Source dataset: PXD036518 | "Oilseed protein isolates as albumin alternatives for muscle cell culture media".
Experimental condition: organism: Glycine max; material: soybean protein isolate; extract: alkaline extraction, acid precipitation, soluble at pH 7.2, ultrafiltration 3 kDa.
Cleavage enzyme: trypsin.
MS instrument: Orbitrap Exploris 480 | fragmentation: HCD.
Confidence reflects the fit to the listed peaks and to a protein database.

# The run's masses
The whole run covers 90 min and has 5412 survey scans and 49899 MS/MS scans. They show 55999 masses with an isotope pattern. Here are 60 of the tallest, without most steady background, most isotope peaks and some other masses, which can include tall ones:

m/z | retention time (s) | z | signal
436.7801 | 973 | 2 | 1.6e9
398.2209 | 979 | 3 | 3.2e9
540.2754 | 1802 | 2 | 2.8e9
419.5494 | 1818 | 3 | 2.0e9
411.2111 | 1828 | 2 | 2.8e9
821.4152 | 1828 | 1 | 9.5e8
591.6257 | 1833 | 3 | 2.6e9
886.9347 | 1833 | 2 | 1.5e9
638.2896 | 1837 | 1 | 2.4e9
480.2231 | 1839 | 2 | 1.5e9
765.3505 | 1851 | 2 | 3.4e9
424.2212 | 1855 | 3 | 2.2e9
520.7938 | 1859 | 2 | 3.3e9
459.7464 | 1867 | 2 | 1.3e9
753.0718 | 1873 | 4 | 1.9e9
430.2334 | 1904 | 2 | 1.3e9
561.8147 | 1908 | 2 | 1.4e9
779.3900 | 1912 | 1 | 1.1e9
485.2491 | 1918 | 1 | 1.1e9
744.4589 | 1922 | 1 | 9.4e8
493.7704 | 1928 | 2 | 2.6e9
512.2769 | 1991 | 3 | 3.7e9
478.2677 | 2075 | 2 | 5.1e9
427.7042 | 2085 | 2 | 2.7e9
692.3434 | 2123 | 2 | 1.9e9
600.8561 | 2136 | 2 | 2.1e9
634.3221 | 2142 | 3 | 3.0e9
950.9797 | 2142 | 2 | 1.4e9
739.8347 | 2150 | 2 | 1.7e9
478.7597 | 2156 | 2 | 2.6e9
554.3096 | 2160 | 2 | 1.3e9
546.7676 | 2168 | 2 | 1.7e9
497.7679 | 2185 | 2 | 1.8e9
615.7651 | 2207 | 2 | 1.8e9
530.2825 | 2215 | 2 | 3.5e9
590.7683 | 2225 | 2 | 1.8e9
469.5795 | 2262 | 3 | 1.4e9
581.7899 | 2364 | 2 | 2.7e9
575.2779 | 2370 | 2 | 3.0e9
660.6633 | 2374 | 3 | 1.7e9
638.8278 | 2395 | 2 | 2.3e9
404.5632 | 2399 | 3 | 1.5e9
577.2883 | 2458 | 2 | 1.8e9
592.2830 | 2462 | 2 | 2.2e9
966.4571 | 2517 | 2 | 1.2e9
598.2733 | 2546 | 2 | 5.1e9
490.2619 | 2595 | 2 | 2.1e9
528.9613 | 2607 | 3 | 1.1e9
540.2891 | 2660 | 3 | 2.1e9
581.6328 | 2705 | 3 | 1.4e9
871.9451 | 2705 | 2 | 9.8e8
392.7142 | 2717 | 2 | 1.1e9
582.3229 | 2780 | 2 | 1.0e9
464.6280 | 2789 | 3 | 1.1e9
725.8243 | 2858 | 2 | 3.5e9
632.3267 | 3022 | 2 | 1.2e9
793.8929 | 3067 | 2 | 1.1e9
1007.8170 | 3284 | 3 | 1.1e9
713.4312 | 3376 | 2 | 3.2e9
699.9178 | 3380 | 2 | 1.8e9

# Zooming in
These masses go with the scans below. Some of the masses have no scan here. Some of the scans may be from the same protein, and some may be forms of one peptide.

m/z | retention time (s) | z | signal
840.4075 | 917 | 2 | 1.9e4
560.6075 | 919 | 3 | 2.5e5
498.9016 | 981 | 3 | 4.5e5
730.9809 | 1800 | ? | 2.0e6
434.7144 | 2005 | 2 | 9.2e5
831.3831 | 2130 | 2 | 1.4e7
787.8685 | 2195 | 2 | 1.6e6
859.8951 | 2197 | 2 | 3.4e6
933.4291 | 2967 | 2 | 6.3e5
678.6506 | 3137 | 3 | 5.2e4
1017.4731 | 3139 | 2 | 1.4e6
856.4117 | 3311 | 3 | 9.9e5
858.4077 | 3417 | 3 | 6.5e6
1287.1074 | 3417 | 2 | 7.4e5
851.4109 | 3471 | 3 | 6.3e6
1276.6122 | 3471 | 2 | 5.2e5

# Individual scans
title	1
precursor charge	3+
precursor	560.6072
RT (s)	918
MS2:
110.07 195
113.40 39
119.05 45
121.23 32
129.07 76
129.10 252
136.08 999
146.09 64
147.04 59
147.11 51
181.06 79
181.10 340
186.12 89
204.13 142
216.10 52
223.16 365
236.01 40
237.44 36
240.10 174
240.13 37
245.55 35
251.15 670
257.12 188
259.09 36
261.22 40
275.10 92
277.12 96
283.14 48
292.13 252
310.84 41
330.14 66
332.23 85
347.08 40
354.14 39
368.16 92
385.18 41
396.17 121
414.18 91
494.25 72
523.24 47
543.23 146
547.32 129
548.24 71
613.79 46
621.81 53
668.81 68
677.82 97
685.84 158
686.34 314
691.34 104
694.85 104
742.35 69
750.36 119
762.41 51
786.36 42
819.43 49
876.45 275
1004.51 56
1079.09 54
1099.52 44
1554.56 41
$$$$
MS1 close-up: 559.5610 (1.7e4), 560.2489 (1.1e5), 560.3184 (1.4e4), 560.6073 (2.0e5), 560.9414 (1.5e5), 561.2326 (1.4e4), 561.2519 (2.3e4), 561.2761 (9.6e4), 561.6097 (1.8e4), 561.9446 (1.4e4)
Proposed peptides:
- YQQQQQGGSQSQKGK 0.99
From: Glycinin G2 (GY2, P04405)
Explained peaks: y1-H2O (129.10); immonium Y (136.08); y1 (147.11); y2-H2O (186.12); y2 (204.13); int(SQ) (216.10); int(QQ) (257.12); b2-NH3 (275.10); b2 (292.13); int(QGGS) (330.14); y3 (332.23); int(QQQ) (385.18); y10-NH3(2+) (494.25); y5 (547.32); b4 (548.24); y12-H2O(2+) (621.81); y13-H2O(2+) (685.84); y13-NH3(2+) (686.34); y13(2+) (694.85); y14-NH3(2+) (750.36); y7 (762.41); b6-H2O (786.36); y8 (819.43); y9 (876.45); y10 (1004.51)

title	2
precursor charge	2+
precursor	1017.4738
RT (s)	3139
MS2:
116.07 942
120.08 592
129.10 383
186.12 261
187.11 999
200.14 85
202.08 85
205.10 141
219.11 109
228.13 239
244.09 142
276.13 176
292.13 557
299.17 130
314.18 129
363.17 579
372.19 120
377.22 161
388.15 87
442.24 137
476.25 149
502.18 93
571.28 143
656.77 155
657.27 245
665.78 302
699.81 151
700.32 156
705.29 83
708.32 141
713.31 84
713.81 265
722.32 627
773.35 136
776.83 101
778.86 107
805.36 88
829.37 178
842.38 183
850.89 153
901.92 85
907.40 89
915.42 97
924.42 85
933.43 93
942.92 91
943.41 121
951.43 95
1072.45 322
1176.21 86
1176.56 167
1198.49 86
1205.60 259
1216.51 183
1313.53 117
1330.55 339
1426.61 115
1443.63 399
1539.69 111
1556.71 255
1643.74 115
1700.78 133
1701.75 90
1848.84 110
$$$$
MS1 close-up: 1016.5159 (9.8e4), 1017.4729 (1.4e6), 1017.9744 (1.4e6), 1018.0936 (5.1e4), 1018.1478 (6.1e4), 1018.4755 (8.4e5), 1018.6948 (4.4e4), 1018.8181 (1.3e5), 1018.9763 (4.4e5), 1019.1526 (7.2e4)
Proposed peptides:
- GKQQEEENEGSNILSGFAP 0.99
From: Glycinin G2 (GY2, P04405)
Explained peaks: y1 (116.07); immonium F (120.08); b2 (186.12); y2 (187.11); int(NI-CO) (200.14); int(SN) (202.08); int(GF) (205.10); int(FA) (219.11); int(NI) (228.13); int(EN) (244.09); int(GFA) (276.13); int(SGF) (292.13); b3 (314.18); int(SGFA) (363.17); int(GSNI) (372.19); int(NEGS) (388.15); b4 (442.24); b5 (571.28); b12-H2O(2+) (656.77); b12-NH3(2+) (657.27); b12(2+) (665.78); b6 (700.32); b13-H2O(2+) (713.31); b13-NH3(2+) (713.81); b13(2+) (722.32); b14(2+) (778.86); b7 (829.37); b16-NH3(2+) (842.38); b16(2+) (850.89); b17-H2O(2+) (915.42); b17(2+) (924.42); b8 (943.41); b18-NH3(2+) (951.43); b9 (1072.45); b11-H2O (1198.49); b11 (1216.51); b12-NH3 (1313.53); b12 (1330.55); b13-NH3 (1426.61); b13 (1443.63); b14-NH3 (1539.69); b14 (1556.71); b15 (1643.74); b16 (1700.78); y17 (1848.84)

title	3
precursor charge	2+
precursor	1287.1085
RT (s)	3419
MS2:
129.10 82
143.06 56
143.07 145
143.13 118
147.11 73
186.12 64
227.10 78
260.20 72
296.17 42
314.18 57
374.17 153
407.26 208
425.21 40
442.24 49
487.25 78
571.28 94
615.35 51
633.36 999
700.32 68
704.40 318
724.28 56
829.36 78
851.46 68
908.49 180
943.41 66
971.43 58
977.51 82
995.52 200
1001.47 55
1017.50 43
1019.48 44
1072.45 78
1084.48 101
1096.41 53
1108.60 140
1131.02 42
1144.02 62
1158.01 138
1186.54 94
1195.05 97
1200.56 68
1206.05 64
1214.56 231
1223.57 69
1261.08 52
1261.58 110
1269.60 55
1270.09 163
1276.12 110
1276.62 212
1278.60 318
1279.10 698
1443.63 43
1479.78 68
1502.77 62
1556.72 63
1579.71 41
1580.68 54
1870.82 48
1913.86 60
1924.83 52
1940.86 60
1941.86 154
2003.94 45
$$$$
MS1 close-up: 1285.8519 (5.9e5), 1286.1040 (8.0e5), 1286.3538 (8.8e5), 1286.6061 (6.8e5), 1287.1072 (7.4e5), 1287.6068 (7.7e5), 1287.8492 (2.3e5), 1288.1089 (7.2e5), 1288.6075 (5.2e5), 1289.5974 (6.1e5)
Compared with scan 2, the neutral mass is about 539.27 Da heavier. Recurring here: scan 2's b2, b3, b4, b5, b6, b7 and b8.
Proposed peptides:
- GKQQEEENEGSNILSGFAPEFLK with a sodium ion in place of a proton (+21.982 Da) (unlocalised) 0.90
From: Glycinin G2 (GY2, P04405)
Explained peaks: y1-H2O (129.10); y1 (147.11); b2 (186.12); int(PE) (227.10); y2 (260.20); b3-H2O (296.17); b3 (314.18); int(PEF) (374.17); y3 (407.26); b4-NH3 (425.21); b4 (442.24); int(PEFL) (487.25); b5 (571.28); y5-H2O (615.35); y5 (633.36); b6 (700.32); y6 (704.40); b7 (829.36); y7 (851.46); y8 (908.49); b8 (943.41); y9-H2O (977.51); y9 (995.52); y10 (1108.60); precursor-NH3(2+) (1278.60); precursor-NH3(2+) 13C (1279.10); y14 (1479.78); b18 (1940.86)

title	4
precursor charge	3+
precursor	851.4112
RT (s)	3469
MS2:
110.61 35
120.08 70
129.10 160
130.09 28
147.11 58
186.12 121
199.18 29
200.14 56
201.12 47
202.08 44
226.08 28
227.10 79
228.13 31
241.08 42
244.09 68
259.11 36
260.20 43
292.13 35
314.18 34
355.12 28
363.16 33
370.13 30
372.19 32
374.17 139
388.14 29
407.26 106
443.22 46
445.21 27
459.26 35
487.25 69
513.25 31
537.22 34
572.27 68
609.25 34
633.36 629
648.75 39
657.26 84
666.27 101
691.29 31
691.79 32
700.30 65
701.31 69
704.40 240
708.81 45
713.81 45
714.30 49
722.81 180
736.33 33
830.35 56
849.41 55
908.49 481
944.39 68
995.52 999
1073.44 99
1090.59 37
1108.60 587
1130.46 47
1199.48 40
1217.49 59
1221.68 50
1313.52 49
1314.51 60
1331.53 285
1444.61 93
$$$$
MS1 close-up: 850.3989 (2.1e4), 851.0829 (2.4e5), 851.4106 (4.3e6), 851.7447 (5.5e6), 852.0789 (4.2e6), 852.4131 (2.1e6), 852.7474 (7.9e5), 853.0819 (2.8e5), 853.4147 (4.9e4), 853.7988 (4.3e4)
Compared with scan 3, this peptide measures about 20.99 Da lighter. Shared peaks include scan 3's y1, y2, y3, y5, y6, y8, y9 and y10.
Proposed peptides:
- GKQQ[+0.9840]EEENEGSNILSGFAPEFLK 0.90
- GKQ[+0.9840]QEEENEGSNILSGFAPEFLK 0.10
From: Glycinin G2 (GY2, P04405)
Explained peaks for the leading candidate: immonium F (120.08); y1-H2O (129.10); y1-NH3 (130.09); y1 (147.11); b2 (186.12); int(NI-CO) (200.14); int(LS) (201.12); int(SN) (202.08); int(EN-H2O) (226.08); int(PE) (227.10); int(NI) (228.13); int(EN) (244.09); y2 (260.20); int(SGF) (292.13); b3 (314.18); int(SGFA) (363.16); int(GSNI) (372.19); int(PEF) (374.17); int(NEGS) (388.14); y3 (407.26); b4 (443.22); int(FAPE) (445.21); int(PEFL) (487.25); b9(2+) (537.22); b5 (572.27); b11(2+) (609.25); y5 (633.36); b12-H2O(2+) (657.26); b12(2+) (666.27); b6 (701.31); y6 (704.40); b13-H2O(2+) (713.81); b13-NH3(2+) (714.30); b13(2+) (722.81); b7 (830.35); y8 (908.49); b8 (944.39); y9 (995.52); b9 (1073.44); y10-H2O (1090.59); y10 (1108.60); b10 (1130.46); b11-H2O (1199.48); b11 (1217.49); y11 (1221.68); b12-H2O (1313.52); b12-NH3 (1314.51); b12 (1331.53); b13 (1444.61)

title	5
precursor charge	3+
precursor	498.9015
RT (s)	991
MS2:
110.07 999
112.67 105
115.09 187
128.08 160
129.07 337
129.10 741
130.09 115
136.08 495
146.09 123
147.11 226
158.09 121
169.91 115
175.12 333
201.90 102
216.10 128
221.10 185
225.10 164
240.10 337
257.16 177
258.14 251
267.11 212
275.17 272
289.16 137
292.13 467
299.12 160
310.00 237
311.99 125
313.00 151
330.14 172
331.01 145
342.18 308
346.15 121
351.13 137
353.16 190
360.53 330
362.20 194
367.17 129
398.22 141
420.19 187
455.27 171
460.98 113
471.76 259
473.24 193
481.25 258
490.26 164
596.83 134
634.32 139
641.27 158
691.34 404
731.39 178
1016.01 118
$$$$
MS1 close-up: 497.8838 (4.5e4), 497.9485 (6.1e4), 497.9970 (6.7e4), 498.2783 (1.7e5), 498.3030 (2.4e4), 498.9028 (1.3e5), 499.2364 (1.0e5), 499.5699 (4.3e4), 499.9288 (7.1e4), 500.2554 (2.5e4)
Relative to scan 1, this peptide measures about 185.12 Da lighter. The peaks in common include scan 1's b2 and y1. Shifted by that mass: that scan's y5 to 362.20 (y3 here), y8 to 634.32 (y6 here), y9 to 691.34 (y7 here).
Proposed peptides:
- YQQQQQGGSQSQK 0.99
From: Glycinin G2 (GY2, P04405)
Explained peaks: y1-H2O (129.10); y1-NH3 (130.09); immonium Y (136.08); y1 (147.11); y2-H2O (257.16); y2-NH3 (258.14); y2 (275.17); b2 (292.13); int(QGGS) (330.14); y3 (362.20); b3 (420.19); y4-NH3 (473.24); y4 (490.26); y6 (634.32); y7 (691.34)

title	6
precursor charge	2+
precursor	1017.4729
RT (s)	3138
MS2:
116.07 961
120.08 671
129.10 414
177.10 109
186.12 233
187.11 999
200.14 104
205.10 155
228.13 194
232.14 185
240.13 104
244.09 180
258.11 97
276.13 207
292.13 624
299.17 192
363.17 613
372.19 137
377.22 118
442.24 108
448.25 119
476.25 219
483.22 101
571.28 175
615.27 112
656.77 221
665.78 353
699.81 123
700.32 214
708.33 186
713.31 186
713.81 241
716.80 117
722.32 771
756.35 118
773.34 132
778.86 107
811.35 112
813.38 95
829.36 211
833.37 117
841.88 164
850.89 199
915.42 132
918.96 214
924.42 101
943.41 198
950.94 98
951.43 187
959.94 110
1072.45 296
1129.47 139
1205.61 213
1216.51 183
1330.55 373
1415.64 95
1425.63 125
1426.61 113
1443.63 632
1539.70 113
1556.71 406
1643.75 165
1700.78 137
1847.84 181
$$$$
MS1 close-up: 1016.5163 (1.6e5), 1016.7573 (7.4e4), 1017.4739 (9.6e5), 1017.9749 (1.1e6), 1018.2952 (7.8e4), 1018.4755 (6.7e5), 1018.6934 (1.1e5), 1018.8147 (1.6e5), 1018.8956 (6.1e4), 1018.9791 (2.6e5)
Same precursor as scan 2 and at about the same time. Recurring here: that scan's b14, b14(2+), b15, b16, b16(2+), b17(2+), y1 and y2.
Proposed peptides:
- GKQQEEENEGSNILSGFAP 0.99
From: Glycinin G2 (GY2, P04405)
Explained peaks: y1 (116.07); immonium F (120.08); int(GF-CO) (177.10); b2 (186.12); y2 (187.11); int(NI-CO) (200.14); int(GF) (205.10); int(NI) (228.13); int(EN) (244.09); int(QE) (258.11); int(GFA) (276.13); int(SGF) (292.13); int(SGFA) (363.17); int(GSNI) (372.19); b4 (442.24); b5 (571.28); b12-H2O(2+) (656.77); b12(2+) (665.78); b6 (700.32); b13-H2O(2+) (713.31); b13-NH3(2+) (713.81); b13(2+) (722.32); b14(2+) (778.86); b15-H2O(2+) (813.38); b7 (829.36); b16-H2O(2+) (841.88); b16(2+) (850.89); b17-H2O(2+) (915.42); b17(2+) (924.42); b8 (943.41); b18-H2O(2+) (950.94); b18-NH3(2+) (951.43); b18(2+) (959.94); b9 (1072.45); b10 (1129.47); b11 (1216.51); b12 (1330.55); a13 (1415.64); b13-H2O (1425.63); b13-NH3 (1426.61); b13 (1443.63); b14 (1556.71); b15 (1643.75); b16 (1700.78); b17 (1847.84)

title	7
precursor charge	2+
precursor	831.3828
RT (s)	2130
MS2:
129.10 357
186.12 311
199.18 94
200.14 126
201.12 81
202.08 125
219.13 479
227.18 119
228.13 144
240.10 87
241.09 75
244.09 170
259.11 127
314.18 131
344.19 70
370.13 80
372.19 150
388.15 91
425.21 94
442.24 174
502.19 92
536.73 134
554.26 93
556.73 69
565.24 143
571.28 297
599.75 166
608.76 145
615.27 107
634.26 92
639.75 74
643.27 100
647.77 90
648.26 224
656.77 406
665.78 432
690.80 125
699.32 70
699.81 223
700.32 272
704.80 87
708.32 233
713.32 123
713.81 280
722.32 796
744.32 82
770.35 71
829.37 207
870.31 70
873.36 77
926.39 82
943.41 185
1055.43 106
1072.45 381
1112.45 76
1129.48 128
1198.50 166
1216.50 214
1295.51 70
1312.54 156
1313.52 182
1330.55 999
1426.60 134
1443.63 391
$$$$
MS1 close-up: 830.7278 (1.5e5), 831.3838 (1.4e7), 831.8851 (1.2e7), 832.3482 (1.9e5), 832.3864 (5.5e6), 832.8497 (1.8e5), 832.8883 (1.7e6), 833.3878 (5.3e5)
Against scan 6, this peptide measures about 372.18 Da lighter. Shared peaks include that scan's b8, b9, b10, b11, b12, b12(2+), b13 and b13(2+).
Proposed peptides:
- GKQQEEENEGSNILS 0.98
From: Glycinin G2 (GY2, P04405)
Explained peaks: b2 (186.12); int(IL-CO) (199.18); int(NI-CO) (200.14); y2-H2O (201.12); int(SN) (202.08); y2 (219.13); int(IL) (227.18); int(NI) (228.13); int(EN) (244.09); b3 (314.18); int(GSNI) (372.19); int(NEGS) (388.15); b4-NH3 (425.21); b4 (442.24); b9(2+) (536.73); b5-NH3 (554.26); b10-NH3(2+) (556.73); b10(2+) (565.24); b5 (571.28); b11-H2O(2+) (599.75); b11(2+) (608.76); b12-H2O(2+) (656.77); b12(2+) (665.78); b6 (700.32); b13-H2O(2+) (713.32); b13-NH3(2+) (713.81); b13(2+) (722.32); b14-NH3(2+) (770.35); b7 (829.37); b8-NH3 (926.39); b8 (943.41); b9-NH3 (1055.43); b9 (1072.45); b10-NH3 (1112.45); b10 (1129.48); b11-H2O (1198.50); b11 (1216.50); b12-H2O (1312.54); b12-NH3 (1313.52); b12 (1330.55); b13-NH3 (1426.60); b13 (1443.63)

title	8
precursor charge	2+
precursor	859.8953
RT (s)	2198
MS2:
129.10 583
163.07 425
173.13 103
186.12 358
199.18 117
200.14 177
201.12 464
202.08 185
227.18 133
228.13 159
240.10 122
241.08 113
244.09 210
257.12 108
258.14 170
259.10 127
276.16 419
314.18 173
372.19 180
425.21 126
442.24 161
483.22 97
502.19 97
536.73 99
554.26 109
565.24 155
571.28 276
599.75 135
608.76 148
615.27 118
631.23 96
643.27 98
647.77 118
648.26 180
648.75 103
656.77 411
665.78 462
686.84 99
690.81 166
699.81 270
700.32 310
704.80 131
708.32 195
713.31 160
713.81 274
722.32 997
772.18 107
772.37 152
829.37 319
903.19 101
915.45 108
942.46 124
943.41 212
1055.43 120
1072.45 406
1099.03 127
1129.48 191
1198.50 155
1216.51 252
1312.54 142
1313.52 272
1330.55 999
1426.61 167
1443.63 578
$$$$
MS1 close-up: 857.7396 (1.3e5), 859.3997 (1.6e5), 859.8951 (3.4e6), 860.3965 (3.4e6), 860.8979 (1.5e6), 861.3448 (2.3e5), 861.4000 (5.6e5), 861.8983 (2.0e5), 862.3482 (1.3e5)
Relative to scan 7, this peptide measures about 57.03 Da heavier. Recurring here: scan 7's b10, b10(2+), b11, b11(2+), b12, b12(2+), b13 and b13(2+). Moved by the same mass: that scan's y2 to 276.16 (y3 here).
Proposed peptides:
- GKQQEEENEGSNILSG 0.99
From: Glycinin G2 (GY2, P04405)
Explained peaks: y2 (163.07); int(LS-CO) (173.13); b2 (186.12); int(IL-CO) (199.18); int(NI-CO) (200.14); int(LS) (201.12); int(SN) (202.08); int(IL) (227.18); int(NI) (228.13); int(EN) (244.09); int(QQ) (257.12); y3-H2O (258.14); int(GSN) (259.10); y3 (276.16); b3 (314.18); int(GSNI) (372.19); b4-NH3 (425.21); b4 (442.24); b9(2+) (536.73); b5-NH3 (554.26); b10(2+) (565.24); b5 (571.28); b11-H2O(2+) (599.75); b11(2+) (608.76); b12-H2O(2+) (656.77); b12(2+) (665.78); b6 (700.32); b13-H2O(2+) (713.31); b13-NH3(2+) (713.81); b13(2+) (722.32); b7 (829.37); b8 (943.41); b9-NH3 (1055.43); b9 (1072.45); b10 (1129.48); b11-H2O (1198.50); b11 (1216.51); b12-H2O (1312.54); b12-NH3 (1313.52); b12 (1330.55); b13-NH3 (1426.61); b13 (1443.63)

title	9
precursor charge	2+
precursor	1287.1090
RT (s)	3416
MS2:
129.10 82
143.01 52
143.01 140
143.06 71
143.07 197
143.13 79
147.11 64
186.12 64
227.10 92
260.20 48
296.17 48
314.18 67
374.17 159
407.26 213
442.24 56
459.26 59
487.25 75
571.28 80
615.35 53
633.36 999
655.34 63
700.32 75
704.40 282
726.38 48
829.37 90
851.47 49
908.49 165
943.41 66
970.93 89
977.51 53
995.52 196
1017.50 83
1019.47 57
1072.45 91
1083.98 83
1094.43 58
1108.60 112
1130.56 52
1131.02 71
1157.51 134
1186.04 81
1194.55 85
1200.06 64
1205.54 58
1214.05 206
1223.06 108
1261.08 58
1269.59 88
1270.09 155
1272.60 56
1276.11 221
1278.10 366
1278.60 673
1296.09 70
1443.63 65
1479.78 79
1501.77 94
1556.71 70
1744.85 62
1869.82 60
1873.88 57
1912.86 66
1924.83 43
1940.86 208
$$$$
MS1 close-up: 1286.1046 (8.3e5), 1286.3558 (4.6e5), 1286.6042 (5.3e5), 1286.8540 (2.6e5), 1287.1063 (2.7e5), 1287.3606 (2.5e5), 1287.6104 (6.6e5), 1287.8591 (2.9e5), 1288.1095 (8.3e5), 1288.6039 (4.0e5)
The same precursor as scan 3 and at about the same time. The peaks in common include that scan's y3, y5, y6, y7, y8, y9, y10 and y14.
Proposed peptides:
- GKQQEEENEGSNILSGFAPEFLK with a sodium ion in place of a proton (+21.982 Da); the site is not settled 0.90
From: Glycinin G2 (GY2, P04405)
Explained peaks: y1-H2O (129.10); y1 (147.11); b2 (186.12); int(PE) (227.10); y2 (260.20); b3-H2O (296.17); b3 (314.18); int(PEF) (374.17); y3 (407.26); b4 (442.24); int(PEFL) (487.25); b5 (571.28); y5-H2O (615.35); y5 (633.36); b6 (700.32); y6 (704.40); b7 (829.37); y7 (851.47); y8 (908.49); b8 (943.41); b18(2+) (970.93); y9-H2O (977.51); y9 (995.52); b20(2+) (1083.98); b9 (1094.43); y10 (1108.60); b21(2+) (1157.51); y21-NH3(2+) (1186.04); y21(2+) (1194.55); b22-NH3(2+) (1205.54); b22(2+) (1214.05); precursor-H2O(2+) (1278.10); precursor-NH3(2+) (1278.60); y14 (1479.78); y16 (1744.85); b17 (1869.82); y17 (1873.88); a18 (1912.86); b18 (1940.86)

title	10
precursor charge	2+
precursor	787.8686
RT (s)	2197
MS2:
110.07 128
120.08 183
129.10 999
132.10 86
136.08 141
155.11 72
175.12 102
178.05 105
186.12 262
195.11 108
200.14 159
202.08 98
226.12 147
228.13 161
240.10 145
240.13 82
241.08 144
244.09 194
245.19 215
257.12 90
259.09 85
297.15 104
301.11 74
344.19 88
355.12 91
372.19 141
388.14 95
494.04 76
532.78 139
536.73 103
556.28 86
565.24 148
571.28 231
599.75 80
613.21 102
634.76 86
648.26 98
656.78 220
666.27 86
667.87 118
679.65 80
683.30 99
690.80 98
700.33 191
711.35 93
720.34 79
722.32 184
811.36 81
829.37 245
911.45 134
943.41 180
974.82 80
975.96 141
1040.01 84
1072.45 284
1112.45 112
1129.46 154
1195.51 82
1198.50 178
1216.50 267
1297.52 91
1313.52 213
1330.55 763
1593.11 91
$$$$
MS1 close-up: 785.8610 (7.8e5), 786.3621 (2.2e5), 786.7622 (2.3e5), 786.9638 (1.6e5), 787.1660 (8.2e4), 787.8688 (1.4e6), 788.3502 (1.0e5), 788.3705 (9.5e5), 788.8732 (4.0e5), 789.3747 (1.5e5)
Compared with scan 7, the neutral mass is about 87.03 Da lighter. Shared peaks include scan 7's b8, b9, b9(2+), b10, b10(2+), b11, b12 and b13(2+). Moved by the same mass: that scan's y2 to 132.10 (y1 here).
Proposed peptides:
- GKQQEEENEGSNIL 0.98
From: Glycinin G2 (GY2, P04405)
Explained peaks: y1 (132.10); b2 (186.12); int(NI-CO) (200.14); int(SN) (202.08); int(NI) (228.13); int(EE-H2O) (241.08); int(EN) (244.09); y2 (245.19); int(QQ) (257.12); int(EE) (259.09); b3-NH3 (297.15); int(NEG) (301.11); int(GSNI) (372.19); int(NEGS) (388.14); b9(2+) (536.73); b10(2+) (565.24); b5 (571.28); b11-H2O(2+) (599.75); b12-H2O(2+) (656.78); b6-NH3 (683.30); b6 (700.33); b13(2+) (722.32); b7-H2O (811.36); b7 (829.37); b8 (943.41); b9 (1072.45); b10-NH3 (1112.45); b10 (1129.46); b11-H2O (1198.50); b11 (1216.50); b12-NH3 (1313.52); b12 (1330.55)

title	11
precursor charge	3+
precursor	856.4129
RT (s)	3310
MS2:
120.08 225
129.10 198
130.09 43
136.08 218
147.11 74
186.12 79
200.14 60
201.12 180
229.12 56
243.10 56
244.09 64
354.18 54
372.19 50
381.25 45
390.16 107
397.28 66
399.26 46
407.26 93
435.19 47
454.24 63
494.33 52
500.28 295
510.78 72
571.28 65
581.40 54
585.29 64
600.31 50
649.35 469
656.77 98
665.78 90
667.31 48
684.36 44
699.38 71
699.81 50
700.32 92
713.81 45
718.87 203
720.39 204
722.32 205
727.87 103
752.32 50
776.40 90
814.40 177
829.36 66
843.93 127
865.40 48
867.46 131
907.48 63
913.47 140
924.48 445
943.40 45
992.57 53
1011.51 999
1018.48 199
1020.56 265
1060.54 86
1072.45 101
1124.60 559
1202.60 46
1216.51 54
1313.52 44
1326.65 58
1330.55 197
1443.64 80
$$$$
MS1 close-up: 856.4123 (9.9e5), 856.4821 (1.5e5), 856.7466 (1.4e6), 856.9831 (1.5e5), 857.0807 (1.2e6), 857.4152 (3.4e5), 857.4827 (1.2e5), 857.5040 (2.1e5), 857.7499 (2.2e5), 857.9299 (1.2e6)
Compared with scan 3, the neutral mass is about 5.99 Da lighter. Recurring here: scan 3's b2, b5, b7, b8, y1 and y3.
Proposed peptides:
- GKQQEEENEGSNILSGFAP[+15.9949]EFLK 0.75
From: Glycinin G2 (GY2, P04405), if the peptide is right
Explained peaks: immonium F (120.08); y1-H2O (129.10); y1-NH3 (130.09); y1 (147.11); b2 (186.12); int(LS) (201.12); int(P[+15.9949]E) (243.10); int(EN) (244.09); int(GSNI) (372.19); int(P[+15.9949]EF) (390.16); y3 (407.26); b5 (571.28); y5 (649.35); b12-H2O(2+) (656.77); b12(2+) (665.78); b13-NH3(2+) (713.81); y6 (720.39); b13(2+) (722.32); b7 (829.36); y7 (867.46); y8 (924.48); b8 (943.40); y9 (1011.51); b9 (1072.45); y10 (1124.60); b11 (1216.51); b12-NH3 (1313.52); b12 (1330.55); b13 (1443.64)

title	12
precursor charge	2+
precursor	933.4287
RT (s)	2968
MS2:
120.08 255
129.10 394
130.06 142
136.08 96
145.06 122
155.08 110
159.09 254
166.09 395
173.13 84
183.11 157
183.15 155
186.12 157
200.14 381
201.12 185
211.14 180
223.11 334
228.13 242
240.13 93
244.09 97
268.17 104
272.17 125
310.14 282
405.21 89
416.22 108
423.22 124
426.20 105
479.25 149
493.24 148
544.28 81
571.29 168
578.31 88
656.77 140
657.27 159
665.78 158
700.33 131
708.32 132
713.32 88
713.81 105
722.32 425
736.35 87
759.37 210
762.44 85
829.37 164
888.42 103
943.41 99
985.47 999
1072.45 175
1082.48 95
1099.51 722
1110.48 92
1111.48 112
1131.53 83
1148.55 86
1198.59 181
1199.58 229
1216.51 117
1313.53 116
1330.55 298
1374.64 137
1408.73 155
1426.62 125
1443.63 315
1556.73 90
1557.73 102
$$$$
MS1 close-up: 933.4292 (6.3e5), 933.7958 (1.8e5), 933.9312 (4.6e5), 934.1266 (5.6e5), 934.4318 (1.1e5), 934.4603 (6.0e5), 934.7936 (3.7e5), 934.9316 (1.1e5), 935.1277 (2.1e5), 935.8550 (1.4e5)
Relative to scan 8, this peptide measures about 147.07 Da heavier. Recurring here: that scan's b7, b8, b9, b11, b12, b12(2+), b13 and b13(2+). Moved by the same mass: scan 8's y2 to 310.14 (y3 here), y3 to 423.22 (y4 here).
Proposed peptides:
- GKQQEEENEGSNILSGF 0.99
From: Glycinin G2 (GY2, P04405)
Explained peaks: immonium F (120.08); y1 (166.09); b2 (186.12); y2 (223.11); y3 (310.14); y4-H2O (405.21); y4 (423.22); b5 (571.29); b12-H2O(2+) (656.77); b12-NH3(2+) (657.27); b12(2+) (665.78); b6 (700.33); b13-NH3(2+) (713.81); b13(2+) (722.32); b7 (829.37); b8 (943.41); b9 (1072.45); b11 (1216.51); b12-NH3 (1313.53); b12 (1330.55); b13-NH3 (1426.62); b13 (1443.63); b14 (1556.73); b14 13C (1557.73)

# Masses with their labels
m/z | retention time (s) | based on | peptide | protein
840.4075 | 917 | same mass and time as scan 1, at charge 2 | YQQQQQGGSQSQKGK | GY2
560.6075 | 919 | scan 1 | YQQQQQGGSQSQKGK | GY2
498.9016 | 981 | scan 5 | YQQQQQGGSQSQK | GY2
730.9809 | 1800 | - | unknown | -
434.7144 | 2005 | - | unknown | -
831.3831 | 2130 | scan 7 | GKQQEEENEGSNILS | GY2
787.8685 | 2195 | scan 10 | GKQQEEENEGSNIL | GY2
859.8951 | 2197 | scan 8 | GKQQEEENEGSNILSG | GY2
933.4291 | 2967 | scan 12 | GKQQEEENEGSNILSGF | GY2
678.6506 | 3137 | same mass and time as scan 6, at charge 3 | GKQQEEENEGSNILSGFAP | GY2
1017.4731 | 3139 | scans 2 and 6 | GKQQEEENEGSNILSGFAP | GY2
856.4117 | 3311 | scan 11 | GKQQEEENEGSNILSGFAP[+15.9949]EFLK (uncertain) | GY2, if the peptide is right
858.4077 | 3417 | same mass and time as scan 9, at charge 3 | GKQQEEENEGSNILSGFAPEFLK and a sodium ion in place of a proton (+21.982 Da), position not fixed by the fragments | GY2
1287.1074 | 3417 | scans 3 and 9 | GKQQEEENEGSNILSGFAPEFLK with a sodium ion in place of a proton (+21.982 Da); the site is not settled | GY2
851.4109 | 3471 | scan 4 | GKQQ[+0.9840]EEENEGSNILSGFAPEFLK (site uncertain) | GY2
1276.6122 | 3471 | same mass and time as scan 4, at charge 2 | GKQQ[+0.9840]EEENEGSNILSGFAPEFLK (site uncertain) | GY2

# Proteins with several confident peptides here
- Scans 1, 2, 3, 4, 5, 6, 7, 8, 9, 10 and 12: 8 peptides of Glycinin G2 (GY2, P04405). These scans cover residues 192-227 of its 485 residues. Scan 11 may belong here too.